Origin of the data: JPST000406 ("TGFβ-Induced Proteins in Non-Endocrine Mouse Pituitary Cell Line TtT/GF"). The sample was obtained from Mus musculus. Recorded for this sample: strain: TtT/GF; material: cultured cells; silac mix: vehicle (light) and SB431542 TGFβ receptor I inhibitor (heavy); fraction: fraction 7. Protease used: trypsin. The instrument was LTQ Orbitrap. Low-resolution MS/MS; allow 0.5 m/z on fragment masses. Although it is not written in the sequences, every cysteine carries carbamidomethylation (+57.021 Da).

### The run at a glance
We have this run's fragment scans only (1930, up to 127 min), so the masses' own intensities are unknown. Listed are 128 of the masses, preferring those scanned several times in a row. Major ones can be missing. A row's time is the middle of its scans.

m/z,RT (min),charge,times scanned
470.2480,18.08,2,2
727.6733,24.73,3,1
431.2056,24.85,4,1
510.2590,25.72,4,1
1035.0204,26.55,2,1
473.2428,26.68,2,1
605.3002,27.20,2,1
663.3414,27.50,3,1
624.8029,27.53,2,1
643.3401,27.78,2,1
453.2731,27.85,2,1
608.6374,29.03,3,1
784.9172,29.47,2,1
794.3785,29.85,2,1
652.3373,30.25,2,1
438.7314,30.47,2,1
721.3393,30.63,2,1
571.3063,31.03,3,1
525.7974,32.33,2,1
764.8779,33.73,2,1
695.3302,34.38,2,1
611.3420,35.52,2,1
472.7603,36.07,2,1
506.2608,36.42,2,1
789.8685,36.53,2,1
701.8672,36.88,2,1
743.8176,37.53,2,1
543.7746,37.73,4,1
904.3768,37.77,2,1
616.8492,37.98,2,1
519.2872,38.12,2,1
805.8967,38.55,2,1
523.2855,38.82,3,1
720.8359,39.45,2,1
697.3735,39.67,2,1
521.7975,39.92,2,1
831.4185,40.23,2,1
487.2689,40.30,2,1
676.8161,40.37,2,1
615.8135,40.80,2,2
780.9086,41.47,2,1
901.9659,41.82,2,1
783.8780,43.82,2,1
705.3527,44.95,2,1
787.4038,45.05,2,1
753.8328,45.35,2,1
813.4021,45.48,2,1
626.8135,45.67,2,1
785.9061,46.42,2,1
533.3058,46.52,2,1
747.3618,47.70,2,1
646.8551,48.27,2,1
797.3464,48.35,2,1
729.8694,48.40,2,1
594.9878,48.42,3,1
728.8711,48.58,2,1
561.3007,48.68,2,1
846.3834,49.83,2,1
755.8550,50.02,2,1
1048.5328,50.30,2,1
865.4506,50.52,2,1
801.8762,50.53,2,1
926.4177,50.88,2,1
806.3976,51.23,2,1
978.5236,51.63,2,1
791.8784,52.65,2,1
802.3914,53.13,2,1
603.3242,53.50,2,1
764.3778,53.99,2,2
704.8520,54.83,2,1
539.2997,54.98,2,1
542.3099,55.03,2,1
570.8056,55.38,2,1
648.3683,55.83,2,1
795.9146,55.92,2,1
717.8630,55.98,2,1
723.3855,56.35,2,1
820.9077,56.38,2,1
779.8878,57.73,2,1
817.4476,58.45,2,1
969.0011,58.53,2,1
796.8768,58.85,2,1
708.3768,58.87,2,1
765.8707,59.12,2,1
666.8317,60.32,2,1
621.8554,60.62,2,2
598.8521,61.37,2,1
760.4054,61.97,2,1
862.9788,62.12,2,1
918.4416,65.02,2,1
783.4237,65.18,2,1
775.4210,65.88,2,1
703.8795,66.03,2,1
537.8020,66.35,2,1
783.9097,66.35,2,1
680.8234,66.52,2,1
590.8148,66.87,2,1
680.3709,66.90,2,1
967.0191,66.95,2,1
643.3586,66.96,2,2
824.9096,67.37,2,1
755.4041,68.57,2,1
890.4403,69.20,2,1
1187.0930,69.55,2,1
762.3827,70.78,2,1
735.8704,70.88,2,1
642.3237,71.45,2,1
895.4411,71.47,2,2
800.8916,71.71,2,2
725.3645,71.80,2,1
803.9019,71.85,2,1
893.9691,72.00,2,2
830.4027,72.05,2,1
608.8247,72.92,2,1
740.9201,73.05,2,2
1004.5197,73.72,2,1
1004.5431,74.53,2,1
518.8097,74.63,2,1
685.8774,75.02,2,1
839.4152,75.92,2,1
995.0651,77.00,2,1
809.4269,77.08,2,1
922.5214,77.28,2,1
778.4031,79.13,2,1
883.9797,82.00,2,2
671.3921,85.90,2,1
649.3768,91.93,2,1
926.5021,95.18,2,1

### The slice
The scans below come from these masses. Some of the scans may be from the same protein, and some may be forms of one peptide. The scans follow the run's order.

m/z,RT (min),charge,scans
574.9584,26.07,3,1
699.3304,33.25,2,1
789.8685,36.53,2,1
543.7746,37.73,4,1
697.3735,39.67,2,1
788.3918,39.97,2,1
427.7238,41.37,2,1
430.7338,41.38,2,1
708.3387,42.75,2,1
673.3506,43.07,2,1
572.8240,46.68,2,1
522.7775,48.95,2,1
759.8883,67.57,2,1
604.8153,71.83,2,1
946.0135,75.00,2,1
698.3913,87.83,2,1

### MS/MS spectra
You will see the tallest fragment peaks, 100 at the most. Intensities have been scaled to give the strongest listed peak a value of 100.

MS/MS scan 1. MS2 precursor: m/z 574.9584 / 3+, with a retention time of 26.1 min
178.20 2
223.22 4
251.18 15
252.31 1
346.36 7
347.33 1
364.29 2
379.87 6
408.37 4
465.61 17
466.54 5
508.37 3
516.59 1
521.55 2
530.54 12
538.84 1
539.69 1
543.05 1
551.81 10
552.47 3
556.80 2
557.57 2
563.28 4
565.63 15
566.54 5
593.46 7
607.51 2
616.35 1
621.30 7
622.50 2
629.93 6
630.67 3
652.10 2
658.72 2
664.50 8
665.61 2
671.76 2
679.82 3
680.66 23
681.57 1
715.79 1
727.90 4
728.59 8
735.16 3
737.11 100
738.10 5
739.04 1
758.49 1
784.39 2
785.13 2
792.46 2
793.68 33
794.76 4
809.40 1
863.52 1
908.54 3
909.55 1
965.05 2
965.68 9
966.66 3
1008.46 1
Top candidate: HLLGAEHGDEAQGGGLR(+6.02)
Estimated confidence: 0.99
Other contenders: none close
Source protein: WD repeat-containing protein 18 (Wdr18, Q4VBE8)
Annotation: [(223.22, "a2"), (251.18, "b2"), (346.36, "b3-H2O"), (379.87, "b7^2+"), (465.61, "y5 or b9^2+"), (530.54, "b10^2+"), (551.81, "y11^2+"), (565.63, "b11^2+"), (593.46, "y6"), (629.93, "b12^2+"), (664.50, "y7"), (665.61, "y7 isotope"), (680.66, "y14^2+"), (737.11, "y15^2+"), (793.68, "y16^2+ or y8"), (908.54, "y9"), (909.55, "y9 isotope"), (965.68, "y10"), (966.66, "y10 isotope")]

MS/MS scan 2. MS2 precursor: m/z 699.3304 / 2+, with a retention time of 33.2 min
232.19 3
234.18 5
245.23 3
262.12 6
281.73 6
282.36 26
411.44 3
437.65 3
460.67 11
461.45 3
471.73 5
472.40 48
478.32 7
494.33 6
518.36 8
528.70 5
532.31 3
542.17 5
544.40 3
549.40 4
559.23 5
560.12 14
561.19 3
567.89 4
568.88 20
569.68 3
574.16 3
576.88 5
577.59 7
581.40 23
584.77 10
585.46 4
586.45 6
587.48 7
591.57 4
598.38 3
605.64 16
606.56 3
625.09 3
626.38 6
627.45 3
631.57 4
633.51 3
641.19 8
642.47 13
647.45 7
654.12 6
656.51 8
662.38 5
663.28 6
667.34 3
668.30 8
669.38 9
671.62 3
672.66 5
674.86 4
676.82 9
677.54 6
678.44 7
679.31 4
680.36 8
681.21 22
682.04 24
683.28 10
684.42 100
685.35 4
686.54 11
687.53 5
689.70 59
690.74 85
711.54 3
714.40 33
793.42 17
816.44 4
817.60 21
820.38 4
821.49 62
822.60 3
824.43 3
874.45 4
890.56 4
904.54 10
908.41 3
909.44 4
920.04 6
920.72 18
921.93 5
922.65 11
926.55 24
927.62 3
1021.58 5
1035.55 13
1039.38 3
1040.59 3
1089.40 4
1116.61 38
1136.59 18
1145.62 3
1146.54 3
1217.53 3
Top candidate: NFTDVHPDYGAR(+6.02)
Estimated confidence: 0.99
Other contenders: none close
Source protein: Catalase (Cat, P24270)
Annotation: [(245.23, "b2-NH3"), (262.12, "b2"), (460.67, "y8^2+"), (472.40, "y4"), (478.32, "b4"), (549.40, "a5"), (559.23, "b5-H2O"), (568.88, "y10^2+"), (587.48, "y5"), (642.47, "y11^2+"), (684.42, "y6"), (685.35, "y6 isotope"), (690.74, "parent-H2O^2+"), (714.40, "b6"), (793.42, "b7-H2O"), (821.49, "y7"), (822.60, "y7 isotope"), (908.41, "b8-H2O"), (909.44, "b8-NH3"), (920.72, "y8"), (926.55, "b8"), (927.62, "b8 isotope"), (1035.55, "y9"), (1136.59, "y10"), (1217.53, "b11")]

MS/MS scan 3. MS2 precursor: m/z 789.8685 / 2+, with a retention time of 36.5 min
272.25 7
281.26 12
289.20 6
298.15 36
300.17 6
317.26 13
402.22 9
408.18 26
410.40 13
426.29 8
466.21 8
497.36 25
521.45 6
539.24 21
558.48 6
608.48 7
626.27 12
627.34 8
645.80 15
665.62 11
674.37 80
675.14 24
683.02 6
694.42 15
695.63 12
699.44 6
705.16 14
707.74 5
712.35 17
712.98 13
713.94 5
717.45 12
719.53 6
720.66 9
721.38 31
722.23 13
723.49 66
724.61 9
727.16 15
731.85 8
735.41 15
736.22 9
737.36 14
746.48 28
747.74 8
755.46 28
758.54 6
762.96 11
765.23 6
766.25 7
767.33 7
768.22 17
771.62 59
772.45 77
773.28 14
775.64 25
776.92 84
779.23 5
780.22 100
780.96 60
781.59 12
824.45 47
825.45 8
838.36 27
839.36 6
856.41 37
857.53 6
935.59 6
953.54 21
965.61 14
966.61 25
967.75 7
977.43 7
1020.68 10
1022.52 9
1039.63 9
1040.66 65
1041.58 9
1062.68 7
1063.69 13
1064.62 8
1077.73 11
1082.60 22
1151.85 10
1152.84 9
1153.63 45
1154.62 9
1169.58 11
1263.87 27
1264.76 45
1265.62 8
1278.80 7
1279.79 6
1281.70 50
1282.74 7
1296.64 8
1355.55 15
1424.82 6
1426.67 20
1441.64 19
Top candidate: HCQLSETPESWAK(+6.02)
Estimated confidence: 0.99
Other contenders: none close
Source protein: Nuclear pore complex protein Nup98-Nup96 (Nup98, Q6PFD9)
Annotation: [(298.15, "b2"), (408.18, "b3-H2O"), (410.40, "y3"), (426.29, "b3"), (497.36, "y4"), (539.24, "b4"), (626.27, "b5 or y5"), (721.38, "y12^2+"), (723.49, "y6"), (724.61, "y6 isotope"), (737.36, "b6-H2O"), (755.46, "b6"), (780.96, "parent-H2O^2+"), (824.45, "y7"), (825.45, "y7 isotope"), (838.36, "b7-H2O"), (856.41, "b7"), (857.53, "b7 isotope"), (953.54, "y8"), (1022.52, "y9-H2O"), (1040.66, "y9"), (1041.58, "y9 isotope"), (1082.60, "b9"), (1153.63, "y10"), (1154.62, "y10 isotope"), (1169.58, "b10"), (1281.70, "y11"), (1282.74, "y11 isotope"), (1355.55, "b11"), (1424.82, "y12-NH3"), (1426.67, "b12"), (1441.64, "y12")]

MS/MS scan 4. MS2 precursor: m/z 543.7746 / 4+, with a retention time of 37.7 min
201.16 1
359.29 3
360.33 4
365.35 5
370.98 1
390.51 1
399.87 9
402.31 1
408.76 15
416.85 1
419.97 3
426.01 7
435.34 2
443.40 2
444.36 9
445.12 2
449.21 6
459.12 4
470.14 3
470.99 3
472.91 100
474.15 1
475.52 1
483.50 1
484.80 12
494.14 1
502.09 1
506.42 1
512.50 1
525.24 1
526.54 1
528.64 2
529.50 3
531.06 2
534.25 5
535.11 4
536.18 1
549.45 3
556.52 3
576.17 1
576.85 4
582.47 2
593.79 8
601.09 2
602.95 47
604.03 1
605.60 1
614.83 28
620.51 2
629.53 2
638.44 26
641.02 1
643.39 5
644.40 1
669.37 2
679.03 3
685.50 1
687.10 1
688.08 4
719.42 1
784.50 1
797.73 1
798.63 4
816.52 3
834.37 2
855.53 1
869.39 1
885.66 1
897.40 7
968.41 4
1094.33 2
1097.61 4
Top candidate: IK(+6.02)EEYEVAEMGAPHGSASVR(+6.02)
Estimated confidence: 0.99
Other contenders: none close
Source protein: Interferon-induced transmembrane protein 3 (Ifitm3, Q9CQW9)
Annotation: [(399.87, "b6^2+"), (408.76, "y8^2+"), (426.01, "y13^3+"), (444.36, "y9^2+"), (449.21, "b7^2+"), (459.12, "y14^3+"), (472.91, "y10^2+"), (484.80, "b8^2+"), (549.45, "b9^2+"), (556.52, "y16^3+"), (602.95, "y12^2+"), (614.83, "b10^2+"), (638.44, "y13^2+"), (643.39, "b11^2+"), (688.08, "y14^2+"), (816.52, "y8"), (897.40, "b7"), (968.41, "b8"), (1097.61, "b9")]

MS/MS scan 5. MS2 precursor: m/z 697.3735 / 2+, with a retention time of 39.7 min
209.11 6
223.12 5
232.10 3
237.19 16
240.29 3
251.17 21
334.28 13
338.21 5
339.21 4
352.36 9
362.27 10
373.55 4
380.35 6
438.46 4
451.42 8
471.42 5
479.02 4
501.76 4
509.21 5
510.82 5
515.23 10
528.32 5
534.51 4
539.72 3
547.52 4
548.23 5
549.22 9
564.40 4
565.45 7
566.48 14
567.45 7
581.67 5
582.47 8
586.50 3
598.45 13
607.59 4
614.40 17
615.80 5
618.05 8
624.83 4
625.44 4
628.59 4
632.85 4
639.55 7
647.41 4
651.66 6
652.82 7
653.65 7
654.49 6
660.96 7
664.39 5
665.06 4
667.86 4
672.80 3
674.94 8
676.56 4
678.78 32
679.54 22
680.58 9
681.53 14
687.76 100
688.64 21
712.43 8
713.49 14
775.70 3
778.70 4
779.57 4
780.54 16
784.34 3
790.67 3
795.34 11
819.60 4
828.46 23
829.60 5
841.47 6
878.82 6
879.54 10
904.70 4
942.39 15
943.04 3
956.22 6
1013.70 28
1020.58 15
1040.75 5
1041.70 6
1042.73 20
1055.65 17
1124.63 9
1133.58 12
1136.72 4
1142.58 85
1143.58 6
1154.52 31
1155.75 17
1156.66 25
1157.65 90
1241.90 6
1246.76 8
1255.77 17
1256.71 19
Top candidate: HVDYVVDQVVSK(+6.02)
Estimated confidence: 0.99
Other contenders: none close
Source protein: DNA topoisomerase 2-beta (Top2b, Q64511)
Annotation: [(237.19, "b2"), (240.29, "y2"), (334.28, "b3-H2O"), (352.36, "b3"), (438.46, "y4"), (515.23, "b4"), (566.48, "y5"), (614.40, "b5"), (681.53, "y6"), (713.49, "b6"), (780.54, "y7"), (828.46, "b7"), (829.60, "b7 isotope"), (879.54, "y8"), (1042.73, "y9"), (1055.65, "b9"), (1136.72, "b10-H2O"), (1154.52, "b10"), (1157.65, "y10"), (1256.71, "y11")]

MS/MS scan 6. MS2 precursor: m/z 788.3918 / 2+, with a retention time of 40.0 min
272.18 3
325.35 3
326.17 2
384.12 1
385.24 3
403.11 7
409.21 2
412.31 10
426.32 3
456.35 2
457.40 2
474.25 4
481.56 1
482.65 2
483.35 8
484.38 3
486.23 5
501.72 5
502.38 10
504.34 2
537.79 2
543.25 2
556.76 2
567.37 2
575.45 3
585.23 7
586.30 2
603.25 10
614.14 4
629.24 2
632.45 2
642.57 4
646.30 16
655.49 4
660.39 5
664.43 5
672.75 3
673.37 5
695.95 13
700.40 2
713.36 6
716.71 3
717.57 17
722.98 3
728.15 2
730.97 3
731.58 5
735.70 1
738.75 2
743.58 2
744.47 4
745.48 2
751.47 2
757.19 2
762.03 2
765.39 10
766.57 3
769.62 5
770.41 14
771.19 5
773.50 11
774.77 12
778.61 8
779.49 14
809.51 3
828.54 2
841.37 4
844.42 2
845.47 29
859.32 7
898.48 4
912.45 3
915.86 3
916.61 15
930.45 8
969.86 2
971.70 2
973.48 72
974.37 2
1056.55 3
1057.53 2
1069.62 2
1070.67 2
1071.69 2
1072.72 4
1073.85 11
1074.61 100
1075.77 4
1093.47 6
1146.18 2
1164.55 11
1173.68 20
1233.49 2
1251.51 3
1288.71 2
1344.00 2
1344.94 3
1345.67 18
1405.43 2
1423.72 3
Top candidate: MVGDVTGAQAYASTAK(+6.02)
Estimated confidence: 0.99
Other contenders: none close
Source protein: Interferon-induced transmembrane protein 3 (Ifitm3, Q9CQW9)
Annotation: [(325.35, "y3"), (385.24, "b4-H2O"), (403.11, "b4"), (412.31, "y4"), (474.25, "a5"), (483.35, "y5"), (502.38, "b5"), (585.23, "b6-H2O"), (586.30, "b6-H2O isotope"), (603.25, "b6"), (646.30, "y6"), (660.39, "b7"), (673.37, "y14^2+"), (700.40, "y7-NH3"), (713.36, "b8-H2O"), (717.57, "y7"), (722.98, "y15^2+"), (779.49, "parent-H2O^2+"), (841.37, "b9-H2O"), (845.47, "y8"), (898.48, "y9-H2O"), (912.45, "b10-H2O"), (916.61, "y9"), (930.45, "b10"), (973.48, "y10"), (974.37, "y10 isotope"), (1056.55, "y11-H2O"), (1074.61, "y11"), (1075.77, "y11 isotope"), (1093.47, "b11"), (1164.55, "b12"), (1173.68, "y12"), (1233.49, "b13-H2O"), (1251.51, "b13"), (1288.71, "y13"), (1345.67, "y14"), (1423.72, "b15")]

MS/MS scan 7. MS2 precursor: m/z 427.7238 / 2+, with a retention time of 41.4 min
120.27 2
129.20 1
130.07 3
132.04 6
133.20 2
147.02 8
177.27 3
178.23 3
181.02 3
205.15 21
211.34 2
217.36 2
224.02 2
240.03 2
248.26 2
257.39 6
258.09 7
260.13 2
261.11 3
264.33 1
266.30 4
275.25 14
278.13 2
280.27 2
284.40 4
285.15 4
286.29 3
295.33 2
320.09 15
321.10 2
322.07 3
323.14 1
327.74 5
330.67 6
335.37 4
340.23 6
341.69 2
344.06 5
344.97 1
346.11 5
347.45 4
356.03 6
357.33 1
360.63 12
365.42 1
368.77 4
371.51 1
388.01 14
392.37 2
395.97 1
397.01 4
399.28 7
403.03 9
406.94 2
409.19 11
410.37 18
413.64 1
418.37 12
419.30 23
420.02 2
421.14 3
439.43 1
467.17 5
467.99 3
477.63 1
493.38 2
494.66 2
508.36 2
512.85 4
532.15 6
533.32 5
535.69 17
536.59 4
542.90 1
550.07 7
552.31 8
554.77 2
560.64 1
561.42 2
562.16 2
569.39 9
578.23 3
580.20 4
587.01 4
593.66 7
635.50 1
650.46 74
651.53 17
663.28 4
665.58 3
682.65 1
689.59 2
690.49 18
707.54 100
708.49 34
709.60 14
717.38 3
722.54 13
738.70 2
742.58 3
Top candidate: FGDFIQK
Estimated confidence: 0.99
Other contenders: none close
Source protein: Mitochondrial 10-formyltetrahydrofolate dehydrogenase (Aldh1l2, Q8K009)
Annotation: [(205.15, "b2"), (275.25, "y2"), (320.09, "b3"), (467.17, "b4"), (650.46, "y5"), (651.53, "y5 isotope"), (690.49, "b6-H2O or y6-NH3"), (707.54, "y6")]

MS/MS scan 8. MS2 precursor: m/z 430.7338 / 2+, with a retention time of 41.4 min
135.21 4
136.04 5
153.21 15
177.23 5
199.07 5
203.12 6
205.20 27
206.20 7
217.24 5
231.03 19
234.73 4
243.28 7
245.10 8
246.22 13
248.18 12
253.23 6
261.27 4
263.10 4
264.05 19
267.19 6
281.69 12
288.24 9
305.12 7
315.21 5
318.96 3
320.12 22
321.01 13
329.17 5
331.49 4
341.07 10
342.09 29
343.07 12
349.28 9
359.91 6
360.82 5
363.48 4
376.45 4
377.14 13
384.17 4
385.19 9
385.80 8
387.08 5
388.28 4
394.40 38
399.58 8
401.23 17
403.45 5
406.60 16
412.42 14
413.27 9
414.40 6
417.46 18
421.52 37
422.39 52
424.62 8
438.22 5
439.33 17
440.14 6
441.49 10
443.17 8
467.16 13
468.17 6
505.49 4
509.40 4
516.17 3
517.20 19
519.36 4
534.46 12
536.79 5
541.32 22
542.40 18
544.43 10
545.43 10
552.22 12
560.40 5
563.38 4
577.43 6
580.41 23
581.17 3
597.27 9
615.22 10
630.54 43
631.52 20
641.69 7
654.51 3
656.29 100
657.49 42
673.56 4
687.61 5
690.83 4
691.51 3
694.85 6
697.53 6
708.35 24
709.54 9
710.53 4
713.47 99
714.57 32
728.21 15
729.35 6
Compared with scan 7, this peptide measures about 6.02 Da heavier. The peaks in common include that scan's b2, b3 and b4. Shifted by that mass: that scan's y5 to 656.29, y6 to 713.47.
Top candidate: FGDFIQK(+6.02)
Estimated confidence: 0.99
Other contenders: none close
Source protein: Mitochondrial 10-formyltetrahydrofolate dehydrogenase (Aldh1l2, Q8K009)
Annotation: [(135.21, "y1-H2O"), (153.21, "y1"), (177.23, "a2"), (205.20, "b2"), (320.12, "b3"), (394.40, "y3"), (421.52, "parent-H2O^2+"), (467.16, "b4"), (541.32, "y4"), (580.41, "b5"), (656.29, "y5"), (708.35, "b6"), (709.54, "b6 isotope"), (713.47, "y6"), (714.57, "y6 isotope")]

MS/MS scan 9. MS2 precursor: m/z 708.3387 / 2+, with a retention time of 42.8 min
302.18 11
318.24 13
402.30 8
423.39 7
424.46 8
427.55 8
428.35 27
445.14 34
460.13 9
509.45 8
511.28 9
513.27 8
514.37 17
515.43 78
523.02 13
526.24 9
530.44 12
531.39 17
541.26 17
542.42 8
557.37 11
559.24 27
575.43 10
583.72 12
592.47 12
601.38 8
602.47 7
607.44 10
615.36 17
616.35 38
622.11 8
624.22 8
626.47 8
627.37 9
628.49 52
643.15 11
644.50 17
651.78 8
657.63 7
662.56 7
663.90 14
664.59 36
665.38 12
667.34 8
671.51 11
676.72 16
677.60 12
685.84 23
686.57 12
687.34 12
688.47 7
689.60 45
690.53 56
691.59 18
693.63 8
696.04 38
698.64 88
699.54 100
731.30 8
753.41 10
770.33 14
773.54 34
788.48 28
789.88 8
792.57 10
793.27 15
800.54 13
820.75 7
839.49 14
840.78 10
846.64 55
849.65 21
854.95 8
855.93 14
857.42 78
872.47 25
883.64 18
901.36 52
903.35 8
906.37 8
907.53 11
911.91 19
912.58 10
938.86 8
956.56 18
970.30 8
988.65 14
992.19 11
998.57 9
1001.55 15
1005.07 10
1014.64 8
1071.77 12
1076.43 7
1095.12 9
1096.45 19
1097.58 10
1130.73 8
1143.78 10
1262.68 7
Top candidate: ALCDVGTAISCSR(+6.02)
Estimated confidence: 0.99
Other contenders: none close
Source protein: Vitamin K epoxide reductase complex subunit 1 (Vkorc1, Q9CRC0)
Annotation: [(428.35, "y3"), (460.13, "b4"), (515.43, "y4"), (531.39, "a5"), (541.26, "b5-H2O"), (542.42, "b5-H2O isotope"), (559.24, "b5"), (616.35, "b6"), (628.49, "y5"), (788.48, "b8"), (800.54, "y7"), (857.42, "y8"), (901.36, "b9"), (956.56, "y9"), (988.65, "b10"), (1071.77, "y10")]

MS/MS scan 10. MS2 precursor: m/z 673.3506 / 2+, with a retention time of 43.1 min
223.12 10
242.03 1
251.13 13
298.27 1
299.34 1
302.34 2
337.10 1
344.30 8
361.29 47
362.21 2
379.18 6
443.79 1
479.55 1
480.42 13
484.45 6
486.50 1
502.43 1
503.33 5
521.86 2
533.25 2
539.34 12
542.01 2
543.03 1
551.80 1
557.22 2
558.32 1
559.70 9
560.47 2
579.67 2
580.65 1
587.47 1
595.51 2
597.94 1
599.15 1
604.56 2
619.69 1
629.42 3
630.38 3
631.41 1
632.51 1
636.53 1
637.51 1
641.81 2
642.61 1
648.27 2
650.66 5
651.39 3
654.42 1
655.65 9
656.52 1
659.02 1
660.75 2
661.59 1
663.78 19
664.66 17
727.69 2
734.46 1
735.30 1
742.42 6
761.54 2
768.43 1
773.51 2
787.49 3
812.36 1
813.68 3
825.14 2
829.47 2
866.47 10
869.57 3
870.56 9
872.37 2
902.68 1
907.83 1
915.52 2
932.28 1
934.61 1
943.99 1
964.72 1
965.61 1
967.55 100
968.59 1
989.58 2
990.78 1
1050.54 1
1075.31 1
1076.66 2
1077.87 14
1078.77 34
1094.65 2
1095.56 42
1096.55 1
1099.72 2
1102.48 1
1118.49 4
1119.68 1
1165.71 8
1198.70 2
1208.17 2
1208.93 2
Top candidate: HIQPGAFDALDR(+6.02)
Estimated confidence: 0.99
Other contenders: none close
Source protein: Vasorin (Vasn, Q9CZT5)
Annotation: [(223.12, "a2"), (251.13, "b2"), (361.29, "b3-H2O"), (379.18, "b3"), (480.42, "y4"), (484.45, "y9^2+"), (539.34, "y10-H2O^2+"), (595.51, "y5"), (742.42, "y6"), (866.47, "b8"), (870.56, "y8"), (967.55, "y9"), (968.59, "y9 isotope"), (1095.56, "y10"), (1096.55, "y10 isotope"), (1165.71, "b11")]

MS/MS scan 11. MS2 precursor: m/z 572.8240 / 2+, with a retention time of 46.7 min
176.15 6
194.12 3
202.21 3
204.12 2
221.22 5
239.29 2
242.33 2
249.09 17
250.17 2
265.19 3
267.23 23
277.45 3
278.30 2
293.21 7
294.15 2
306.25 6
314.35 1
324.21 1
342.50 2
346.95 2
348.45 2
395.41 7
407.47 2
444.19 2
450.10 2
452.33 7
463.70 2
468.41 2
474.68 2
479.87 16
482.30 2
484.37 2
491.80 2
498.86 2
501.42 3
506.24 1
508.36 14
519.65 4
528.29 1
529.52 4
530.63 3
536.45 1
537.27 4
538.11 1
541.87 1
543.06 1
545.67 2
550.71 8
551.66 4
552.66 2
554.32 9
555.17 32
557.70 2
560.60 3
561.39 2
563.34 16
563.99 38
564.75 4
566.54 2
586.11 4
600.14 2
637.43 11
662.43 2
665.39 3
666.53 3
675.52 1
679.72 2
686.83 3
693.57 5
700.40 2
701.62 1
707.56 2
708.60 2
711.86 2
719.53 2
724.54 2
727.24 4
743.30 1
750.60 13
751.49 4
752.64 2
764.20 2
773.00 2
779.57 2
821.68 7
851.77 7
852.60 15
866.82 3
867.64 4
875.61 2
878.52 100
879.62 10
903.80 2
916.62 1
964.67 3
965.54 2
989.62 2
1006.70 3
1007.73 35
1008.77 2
Top candidate: HEGALETLLR(+6.02)
Estimated confidence: 0.99
Other contenders: none close
Source protein: Programmed cell death 6-interacting protein (Pdcd6ip, Q9WU78)
Annotation: [(249.09, "b2-H2O"), (267.23, "b2"), (306.25, "b3-H2O"), (395.41, "b4"), (407.47, "y3"), (508.36, "b5 or y4"), (563.99, "parent-H2O^2+"), (637.43, "b6 or y5"), (750.60, "y6"), (751.49, "y6 isotope"), (821.68, "y7"), (878.52, "y8"), (879.62, "y8 isotope"), (964.67, "b9"), (965.54, "b9 isotope"), (1007.73, "y9"), (1008.77, "y9 isotope")]

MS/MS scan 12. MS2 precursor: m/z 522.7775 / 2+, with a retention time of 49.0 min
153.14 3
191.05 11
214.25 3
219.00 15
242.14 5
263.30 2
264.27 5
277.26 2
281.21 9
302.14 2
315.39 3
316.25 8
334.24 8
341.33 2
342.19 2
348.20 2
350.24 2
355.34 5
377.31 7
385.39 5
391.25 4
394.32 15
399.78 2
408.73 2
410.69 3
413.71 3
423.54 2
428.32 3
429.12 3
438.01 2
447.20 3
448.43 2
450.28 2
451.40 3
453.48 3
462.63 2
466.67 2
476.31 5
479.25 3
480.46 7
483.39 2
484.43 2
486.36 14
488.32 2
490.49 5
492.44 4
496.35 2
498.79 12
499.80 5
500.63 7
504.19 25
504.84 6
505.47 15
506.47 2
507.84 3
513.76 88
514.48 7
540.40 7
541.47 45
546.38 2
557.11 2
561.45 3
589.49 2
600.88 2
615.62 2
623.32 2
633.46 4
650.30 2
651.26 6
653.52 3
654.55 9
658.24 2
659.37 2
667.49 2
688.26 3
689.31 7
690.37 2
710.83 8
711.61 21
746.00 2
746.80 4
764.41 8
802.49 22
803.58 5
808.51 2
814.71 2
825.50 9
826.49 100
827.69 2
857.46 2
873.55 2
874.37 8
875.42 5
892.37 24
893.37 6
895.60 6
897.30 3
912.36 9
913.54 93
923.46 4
Top candidate: MSDGLFLQK(+6.02)
Estimated confidence: 0.99
Other contenders: none close
Source protein: Isocitrate dehydrogenase [NAD] subunit alpha, mitochondrial (Idh3a, Q9D6R2)
Annotation: [(153.14, "y1"), (191.05, "a2"), (219.00, "b2"), (264.27, "y2-NH3"), (281.21, "y2"), (316.25, "b3-H2O"), (334.24, "b3"), (377.31, "y3-NH3"), (391.25, "b4"), (394.32, "y3"), (486.36, "b5-H2O"), (504.19, "b5"), (513.76, "parent-H2O^2+"), (541.47, "y4"), (651.26, "b6"), (654.55, "y5"), (711.61, "y6"), (764.41, "b7"), (826.49, "y7"), (827.69, "y7 isotope"), (874.37, "b8-H2O"), (892.37, "b8"), (893.37, "b8 isotope"), (895.60, "y8-H2O"), (913.54, "y8")]

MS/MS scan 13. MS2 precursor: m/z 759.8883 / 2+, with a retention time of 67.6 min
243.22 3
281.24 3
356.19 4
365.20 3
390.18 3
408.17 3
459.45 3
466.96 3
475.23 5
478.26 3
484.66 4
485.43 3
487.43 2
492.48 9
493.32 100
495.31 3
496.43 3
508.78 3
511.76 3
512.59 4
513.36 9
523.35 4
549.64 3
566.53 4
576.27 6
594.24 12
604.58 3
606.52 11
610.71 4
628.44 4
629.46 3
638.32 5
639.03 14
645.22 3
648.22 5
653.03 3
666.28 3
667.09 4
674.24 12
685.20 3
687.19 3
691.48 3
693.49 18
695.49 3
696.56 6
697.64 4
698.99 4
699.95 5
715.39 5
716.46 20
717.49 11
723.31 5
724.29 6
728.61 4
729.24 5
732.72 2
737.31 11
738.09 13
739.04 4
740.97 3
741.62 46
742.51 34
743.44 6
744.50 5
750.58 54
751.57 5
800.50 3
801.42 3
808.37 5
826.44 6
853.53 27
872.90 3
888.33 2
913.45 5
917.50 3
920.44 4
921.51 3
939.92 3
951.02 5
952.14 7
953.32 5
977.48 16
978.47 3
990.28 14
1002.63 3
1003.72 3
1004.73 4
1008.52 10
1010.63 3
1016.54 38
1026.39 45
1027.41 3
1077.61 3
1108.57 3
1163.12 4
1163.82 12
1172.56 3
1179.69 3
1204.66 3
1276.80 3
Top candidate: ELLFYCSLPQSR(+6.02)
Estimated confidence: 0.99
Other contenders: none close
Source protein: Alpha-1-syntrophin (Snta1, Q61234)
Annotation: [(243.22, "b2"), (356.19, "b3"), (493.32, "y4"), (606.52, "y5"), (639.03, "y10^2+"), (693.49, "y6"), (750.58, "parent-H2O^2+"), (808.37, "b6-H2O"), (826.44, "b6"), (853.53, "y7"), (913.45, "b7"), (1008.52, "b8-H2O"), (1016.54, "y8"), (1026.39, "b8"), (1027.41, "b8 isotope"), (1163.82, "y9"), (1276.80, "y10")]

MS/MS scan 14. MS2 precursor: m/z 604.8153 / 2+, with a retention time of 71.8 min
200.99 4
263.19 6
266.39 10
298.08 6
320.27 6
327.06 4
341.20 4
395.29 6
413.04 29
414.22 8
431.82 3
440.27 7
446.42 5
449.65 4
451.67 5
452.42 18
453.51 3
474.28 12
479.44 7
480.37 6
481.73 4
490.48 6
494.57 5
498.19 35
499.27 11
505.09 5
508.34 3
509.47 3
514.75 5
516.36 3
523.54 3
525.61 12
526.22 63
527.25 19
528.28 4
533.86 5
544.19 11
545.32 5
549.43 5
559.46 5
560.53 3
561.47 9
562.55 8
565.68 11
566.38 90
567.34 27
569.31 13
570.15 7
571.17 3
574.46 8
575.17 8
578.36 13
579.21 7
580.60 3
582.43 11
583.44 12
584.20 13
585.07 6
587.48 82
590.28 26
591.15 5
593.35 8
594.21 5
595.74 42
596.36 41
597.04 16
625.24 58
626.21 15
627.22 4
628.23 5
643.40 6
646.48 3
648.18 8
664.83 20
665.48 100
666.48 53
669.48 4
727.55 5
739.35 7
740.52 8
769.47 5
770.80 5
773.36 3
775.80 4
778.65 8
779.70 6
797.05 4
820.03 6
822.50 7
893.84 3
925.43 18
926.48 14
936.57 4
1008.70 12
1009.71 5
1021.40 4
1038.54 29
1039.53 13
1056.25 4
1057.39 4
Top candidate: EADDIVNWLK(+6.02)
Estimated confidence: 0.99
Other contenders: none close
Source protein: Protein disulfide-isomerase (P4hb, P09103)
Annotation: [(266.39, "y2"), (298.08, "b3-H2O"), (413.04, "b4-H2O"), (414.22, "b4-H2O isotope"), (452.42, "y3"), (453.51, "y3 isotope"), (526.22, "b5-H2O"), (527.25, "b5-H2O isotope"), (544.19, "b5"), (545.32, "b5 isotope"), (566.38, "y4"), (567.34, "y4 isotope"), (595.74, "parent-H2O^2+"), (625.24, "b6-H2O"), (626.21, "b6-H2O isotope"), (643.40, "b6"), (665.48, "y5"), (666.48, "y5 isotope"), (739.35, "b7-H2O"), (778.65, "y6"), (925.43, "b8-H2O"), (1008.70, "y8"), (1009.71, "y8 isotope"), (1038.54, "b9-H2O")]

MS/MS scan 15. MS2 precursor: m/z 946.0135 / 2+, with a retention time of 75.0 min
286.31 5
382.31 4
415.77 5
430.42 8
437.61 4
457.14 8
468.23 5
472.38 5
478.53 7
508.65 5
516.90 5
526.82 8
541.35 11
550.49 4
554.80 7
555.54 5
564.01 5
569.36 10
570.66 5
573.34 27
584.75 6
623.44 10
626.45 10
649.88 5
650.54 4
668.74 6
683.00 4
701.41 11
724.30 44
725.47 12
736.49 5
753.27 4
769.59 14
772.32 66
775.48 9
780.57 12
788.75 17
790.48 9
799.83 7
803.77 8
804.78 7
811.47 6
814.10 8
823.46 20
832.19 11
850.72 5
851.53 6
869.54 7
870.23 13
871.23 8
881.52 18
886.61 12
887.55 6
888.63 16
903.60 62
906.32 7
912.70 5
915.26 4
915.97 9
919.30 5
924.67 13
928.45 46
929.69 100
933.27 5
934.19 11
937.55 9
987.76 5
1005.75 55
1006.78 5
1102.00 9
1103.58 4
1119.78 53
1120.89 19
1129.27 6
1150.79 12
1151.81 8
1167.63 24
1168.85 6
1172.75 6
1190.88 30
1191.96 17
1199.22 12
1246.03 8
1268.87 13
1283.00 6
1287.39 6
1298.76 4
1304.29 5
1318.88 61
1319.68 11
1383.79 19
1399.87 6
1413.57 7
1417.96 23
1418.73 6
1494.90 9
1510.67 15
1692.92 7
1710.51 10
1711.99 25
Top candidate: DISSAVQANPALTELSLR(+6.02)
Estimated confidence: 0.99
Other contenders: none close
Source protein: Ribonuclease inhibitor (Rnh1, Q91VI7)
Annotation: [(555.54, "b6-H2O"), (573.34, "b6"), (623.44, "y5"), (701.41, "b7"), (724.30, "y6"), (725.47, "y6 isotope"), (772.32, "b8"), (788.75, "y15^2+"), (832.19, "y16^2+"), (869.54, "b9-NH3"), (886.61, "b9"), (887.55, "b9 isotope"), (888.63, "y17^2+"), (987.76, "y9-H2O"), (1005.75, "y9"), (1006.78, "y9 isotope"), (1119.78, "y10"), (1120.89, "y10 isotope"), (1150.79, "b12-NH3"), (1151.81, "b12-NH3 isotope"), (1167.63, "b12"), (1172.75, "y11-H2O"), (1190.88, "y11"), (1191.96, "y11 isotope"), (1268.87, "b13"), (1318.88, "y12"), (1399.87, "y13-H2O"), (1417.96, "y13"), (1510.67, "b15"), (1692.92, "b17-H2O")]

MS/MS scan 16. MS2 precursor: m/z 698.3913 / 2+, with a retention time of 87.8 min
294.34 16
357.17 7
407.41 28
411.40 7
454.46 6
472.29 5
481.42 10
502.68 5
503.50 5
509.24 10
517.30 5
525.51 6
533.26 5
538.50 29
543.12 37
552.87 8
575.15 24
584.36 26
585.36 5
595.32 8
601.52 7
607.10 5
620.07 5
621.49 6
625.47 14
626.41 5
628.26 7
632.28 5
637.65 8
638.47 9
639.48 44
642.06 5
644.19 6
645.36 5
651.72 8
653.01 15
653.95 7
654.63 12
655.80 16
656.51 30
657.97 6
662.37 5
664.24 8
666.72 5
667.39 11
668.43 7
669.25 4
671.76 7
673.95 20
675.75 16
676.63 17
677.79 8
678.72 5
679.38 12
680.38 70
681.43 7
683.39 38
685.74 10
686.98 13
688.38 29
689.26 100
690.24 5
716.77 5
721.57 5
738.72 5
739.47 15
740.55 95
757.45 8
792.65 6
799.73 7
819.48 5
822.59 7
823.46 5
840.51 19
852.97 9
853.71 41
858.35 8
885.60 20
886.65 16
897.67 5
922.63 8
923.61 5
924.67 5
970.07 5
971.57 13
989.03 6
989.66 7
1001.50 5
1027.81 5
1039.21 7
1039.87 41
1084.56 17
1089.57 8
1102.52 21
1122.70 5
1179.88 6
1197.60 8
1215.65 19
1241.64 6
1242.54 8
Top candidate: LDQWLTTMLLR(+6.02)
Estimated confidence: 0.99
Other contenders: none close
Source protein: Alpha-soluble NSF attachment protein (Napa, Q9DB05) (or a close relative)
Annotation: [(294.34, "y2"), (357.17, "b3"), (407.41, "y3"), (538.50, "y4"), (543.12, "b4"), (584.36, "y9^2+"), (621.49, "y5-H2O"), (638.47, "b5-H2O"), (639.48, "y5"), (656.51, "b5"), (689.26, "parent-H2O^2+"), (739.47, "b6-H2O"), (740.55, "y6"), (757.45, "b6"), (840.51, "b7-H2O"), (853.71, "y7"), (971.57, "b8-H2O"), (989.66, "b8"), (1039.87, "y8"), (1084.56, "b9-H2O"), (1102.52, "b9"), (1197.60, "b10-H2O"), (1215.65, "b10")]

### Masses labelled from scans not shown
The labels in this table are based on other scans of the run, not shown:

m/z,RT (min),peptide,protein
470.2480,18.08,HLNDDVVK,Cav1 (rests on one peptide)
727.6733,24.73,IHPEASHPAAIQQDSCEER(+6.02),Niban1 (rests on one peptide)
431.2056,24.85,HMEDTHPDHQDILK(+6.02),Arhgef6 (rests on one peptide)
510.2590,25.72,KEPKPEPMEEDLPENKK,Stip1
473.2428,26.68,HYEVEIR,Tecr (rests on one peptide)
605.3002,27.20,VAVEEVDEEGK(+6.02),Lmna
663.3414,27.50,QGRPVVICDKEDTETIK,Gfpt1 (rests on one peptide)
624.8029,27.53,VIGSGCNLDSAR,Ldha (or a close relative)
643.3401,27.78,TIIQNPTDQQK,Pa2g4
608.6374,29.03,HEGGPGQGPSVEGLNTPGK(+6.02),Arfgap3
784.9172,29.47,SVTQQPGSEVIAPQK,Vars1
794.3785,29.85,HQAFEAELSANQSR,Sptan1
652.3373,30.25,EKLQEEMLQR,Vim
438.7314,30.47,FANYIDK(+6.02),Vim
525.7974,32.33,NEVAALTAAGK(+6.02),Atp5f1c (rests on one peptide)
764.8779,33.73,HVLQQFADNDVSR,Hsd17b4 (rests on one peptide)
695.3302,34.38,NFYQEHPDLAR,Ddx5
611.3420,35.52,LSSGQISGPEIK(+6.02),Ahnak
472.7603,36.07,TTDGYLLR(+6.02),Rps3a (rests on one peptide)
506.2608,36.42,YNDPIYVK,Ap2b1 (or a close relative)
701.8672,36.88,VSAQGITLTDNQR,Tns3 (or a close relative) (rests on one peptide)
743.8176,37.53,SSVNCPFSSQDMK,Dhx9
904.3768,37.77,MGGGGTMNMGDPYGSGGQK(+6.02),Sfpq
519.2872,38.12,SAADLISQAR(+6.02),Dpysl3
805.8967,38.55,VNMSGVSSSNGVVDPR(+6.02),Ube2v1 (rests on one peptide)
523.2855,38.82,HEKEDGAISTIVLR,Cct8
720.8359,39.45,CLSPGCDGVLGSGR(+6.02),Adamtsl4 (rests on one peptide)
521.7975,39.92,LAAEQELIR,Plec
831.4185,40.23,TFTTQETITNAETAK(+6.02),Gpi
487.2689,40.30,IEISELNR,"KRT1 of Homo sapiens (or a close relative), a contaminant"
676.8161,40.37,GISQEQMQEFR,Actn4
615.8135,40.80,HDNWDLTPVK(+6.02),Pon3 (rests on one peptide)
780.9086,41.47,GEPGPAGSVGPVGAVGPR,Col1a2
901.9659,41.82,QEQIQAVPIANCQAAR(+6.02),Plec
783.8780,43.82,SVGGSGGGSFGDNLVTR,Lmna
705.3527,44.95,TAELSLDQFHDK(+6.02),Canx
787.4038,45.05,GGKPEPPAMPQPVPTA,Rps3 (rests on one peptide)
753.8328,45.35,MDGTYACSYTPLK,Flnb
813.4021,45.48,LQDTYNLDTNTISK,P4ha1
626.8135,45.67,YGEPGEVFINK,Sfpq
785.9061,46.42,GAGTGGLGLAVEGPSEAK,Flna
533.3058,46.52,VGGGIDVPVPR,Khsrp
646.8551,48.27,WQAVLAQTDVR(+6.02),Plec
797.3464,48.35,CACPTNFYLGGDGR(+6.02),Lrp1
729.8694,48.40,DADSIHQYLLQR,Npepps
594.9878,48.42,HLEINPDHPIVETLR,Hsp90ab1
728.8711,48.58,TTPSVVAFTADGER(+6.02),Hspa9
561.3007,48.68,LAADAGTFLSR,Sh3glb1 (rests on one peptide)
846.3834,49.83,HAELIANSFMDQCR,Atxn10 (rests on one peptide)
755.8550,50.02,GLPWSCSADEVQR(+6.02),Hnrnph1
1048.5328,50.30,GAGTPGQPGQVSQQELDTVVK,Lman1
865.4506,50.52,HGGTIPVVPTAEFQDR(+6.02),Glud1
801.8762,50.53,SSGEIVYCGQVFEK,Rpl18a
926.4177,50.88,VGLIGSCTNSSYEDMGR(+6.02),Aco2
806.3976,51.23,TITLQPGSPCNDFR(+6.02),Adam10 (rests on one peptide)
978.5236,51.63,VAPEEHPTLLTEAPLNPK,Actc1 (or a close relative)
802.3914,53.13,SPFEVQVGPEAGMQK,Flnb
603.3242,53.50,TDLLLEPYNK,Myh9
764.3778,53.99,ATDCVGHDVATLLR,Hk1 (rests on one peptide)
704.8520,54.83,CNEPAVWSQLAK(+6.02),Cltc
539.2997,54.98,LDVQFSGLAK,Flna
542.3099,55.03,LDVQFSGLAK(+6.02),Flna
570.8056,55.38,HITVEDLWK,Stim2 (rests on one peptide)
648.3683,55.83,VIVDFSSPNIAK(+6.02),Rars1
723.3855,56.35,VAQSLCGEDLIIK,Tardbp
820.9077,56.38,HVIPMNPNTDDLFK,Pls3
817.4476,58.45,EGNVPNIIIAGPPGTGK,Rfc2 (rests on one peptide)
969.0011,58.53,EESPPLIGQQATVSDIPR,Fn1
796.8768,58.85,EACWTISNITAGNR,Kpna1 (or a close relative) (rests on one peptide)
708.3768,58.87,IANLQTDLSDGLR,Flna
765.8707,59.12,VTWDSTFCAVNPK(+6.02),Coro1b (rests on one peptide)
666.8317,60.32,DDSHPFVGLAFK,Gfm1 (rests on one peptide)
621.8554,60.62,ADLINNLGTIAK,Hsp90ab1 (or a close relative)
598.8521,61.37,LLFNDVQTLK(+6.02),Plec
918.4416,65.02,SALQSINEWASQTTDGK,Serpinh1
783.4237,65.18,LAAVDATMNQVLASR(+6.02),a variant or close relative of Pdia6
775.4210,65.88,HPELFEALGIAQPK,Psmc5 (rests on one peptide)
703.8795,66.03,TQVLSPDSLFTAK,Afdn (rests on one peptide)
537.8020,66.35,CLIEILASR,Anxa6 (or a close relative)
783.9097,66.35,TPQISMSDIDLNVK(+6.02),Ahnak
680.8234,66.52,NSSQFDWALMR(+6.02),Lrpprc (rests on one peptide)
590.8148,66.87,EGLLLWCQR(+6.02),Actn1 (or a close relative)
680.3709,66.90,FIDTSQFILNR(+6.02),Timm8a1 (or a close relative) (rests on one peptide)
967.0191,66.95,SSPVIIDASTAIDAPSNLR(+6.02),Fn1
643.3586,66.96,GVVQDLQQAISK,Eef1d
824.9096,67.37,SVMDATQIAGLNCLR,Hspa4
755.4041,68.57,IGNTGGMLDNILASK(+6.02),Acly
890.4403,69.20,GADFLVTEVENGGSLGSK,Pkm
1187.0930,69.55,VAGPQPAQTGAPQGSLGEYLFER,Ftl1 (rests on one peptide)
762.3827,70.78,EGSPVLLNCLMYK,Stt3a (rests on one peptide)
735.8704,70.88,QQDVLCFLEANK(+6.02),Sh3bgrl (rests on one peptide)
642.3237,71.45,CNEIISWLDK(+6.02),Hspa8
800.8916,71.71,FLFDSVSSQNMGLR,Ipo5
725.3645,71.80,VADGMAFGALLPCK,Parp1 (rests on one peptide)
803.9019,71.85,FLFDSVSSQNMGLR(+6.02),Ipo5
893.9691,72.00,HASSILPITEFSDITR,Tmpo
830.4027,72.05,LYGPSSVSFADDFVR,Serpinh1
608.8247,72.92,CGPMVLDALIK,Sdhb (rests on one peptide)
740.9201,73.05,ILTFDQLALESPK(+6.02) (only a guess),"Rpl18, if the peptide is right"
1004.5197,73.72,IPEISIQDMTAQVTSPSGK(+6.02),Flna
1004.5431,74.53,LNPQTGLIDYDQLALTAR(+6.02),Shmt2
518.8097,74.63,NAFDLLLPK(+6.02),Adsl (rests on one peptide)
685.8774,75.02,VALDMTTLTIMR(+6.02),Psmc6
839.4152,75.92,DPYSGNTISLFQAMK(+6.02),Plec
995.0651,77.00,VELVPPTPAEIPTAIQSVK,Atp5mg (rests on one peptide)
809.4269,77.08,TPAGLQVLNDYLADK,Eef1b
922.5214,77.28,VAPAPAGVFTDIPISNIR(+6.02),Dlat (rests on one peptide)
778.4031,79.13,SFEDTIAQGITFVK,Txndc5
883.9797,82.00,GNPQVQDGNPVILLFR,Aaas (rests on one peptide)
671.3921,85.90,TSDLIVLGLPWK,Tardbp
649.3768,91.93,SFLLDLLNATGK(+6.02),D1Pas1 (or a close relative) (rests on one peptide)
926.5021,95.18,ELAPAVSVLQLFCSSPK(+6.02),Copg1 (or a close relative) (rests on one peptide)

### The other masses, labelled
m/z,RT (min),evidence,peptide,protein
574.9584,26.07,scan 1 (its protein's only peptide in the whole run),HLLGAEHGDEAQGGGLR(+6.02),Wdr18 (rests on one peptide)
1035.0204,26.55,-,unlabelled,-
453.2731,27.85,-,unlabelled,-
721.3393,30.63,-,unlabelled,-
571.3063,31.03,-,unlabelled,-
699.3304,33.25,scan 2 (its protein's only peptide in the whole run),NFTDVHPDYGAR(+6.02),Cat (rests on one peptide)
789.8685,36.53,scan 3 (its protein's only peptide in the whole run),HCQLSETPESWAK(+6.02),Nup98 (rests on one peptide)
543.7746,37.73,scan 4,IK(+6.02)EEYEVAEMGAPHGSASVR(+6.02),Ifitm3
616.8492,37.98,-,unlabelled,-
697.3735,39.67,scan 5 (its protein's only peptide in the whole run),HVDYVVDQVVSK(+6.02),Top2b (rests on one peptide)
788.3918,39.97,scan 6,MVGDVTGAQAYASTAK(+6.02),Ifitm3
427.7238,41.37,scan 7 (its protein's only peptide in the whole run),FGDFIQK,Aldh1l2 (rests on one peptide)
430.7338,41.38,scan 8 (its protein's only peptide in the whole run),FGDFIQK(+6.02),Aldh1l2 (rests on one peptide)
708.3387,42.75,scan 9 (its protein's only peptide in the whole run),ALCDVGTAISCSR(+6.02),Vkorc1 (rests on one peptide)
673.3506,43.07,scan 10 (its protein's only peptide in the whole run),HIQPGAFDALDR(+6.02),Vasn (rests on one peptide)
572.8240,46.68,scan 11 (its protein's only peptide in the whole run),HEGALETLLR(+6.02),Pdcd6ip (rests on one peptide)
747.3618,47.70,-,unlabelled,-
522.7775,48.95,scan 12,MSDGLFLQK(+6.02),Idh3a
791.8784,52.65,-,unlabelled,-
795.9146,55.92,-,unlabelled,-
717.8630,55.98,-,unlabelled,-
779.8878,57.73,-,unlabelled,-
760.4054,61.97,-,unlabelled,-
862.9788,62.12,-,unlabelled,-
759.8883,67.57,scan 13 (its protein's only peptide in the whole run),ELLFYCSLPQSR(+6.02),Snta1 (rests on one peptide)
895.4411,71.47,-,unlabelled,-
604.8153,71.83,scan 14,EADDIVNWLK(+6.02),P4hb
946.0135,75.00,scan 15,DISSAVQANPALTELSLR(+6.02),Rnh1
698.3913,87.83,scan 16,LDQWLTTMLLR(+6.02),Napa (or a close relative)

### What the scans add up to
- Scans 4 and 6: 2 peptides of Interferon-induced transmembrane protein 3 (Ifitm3, Q9CQW9). These scans cover residues 23-42 and 89-104 of its 137 residues.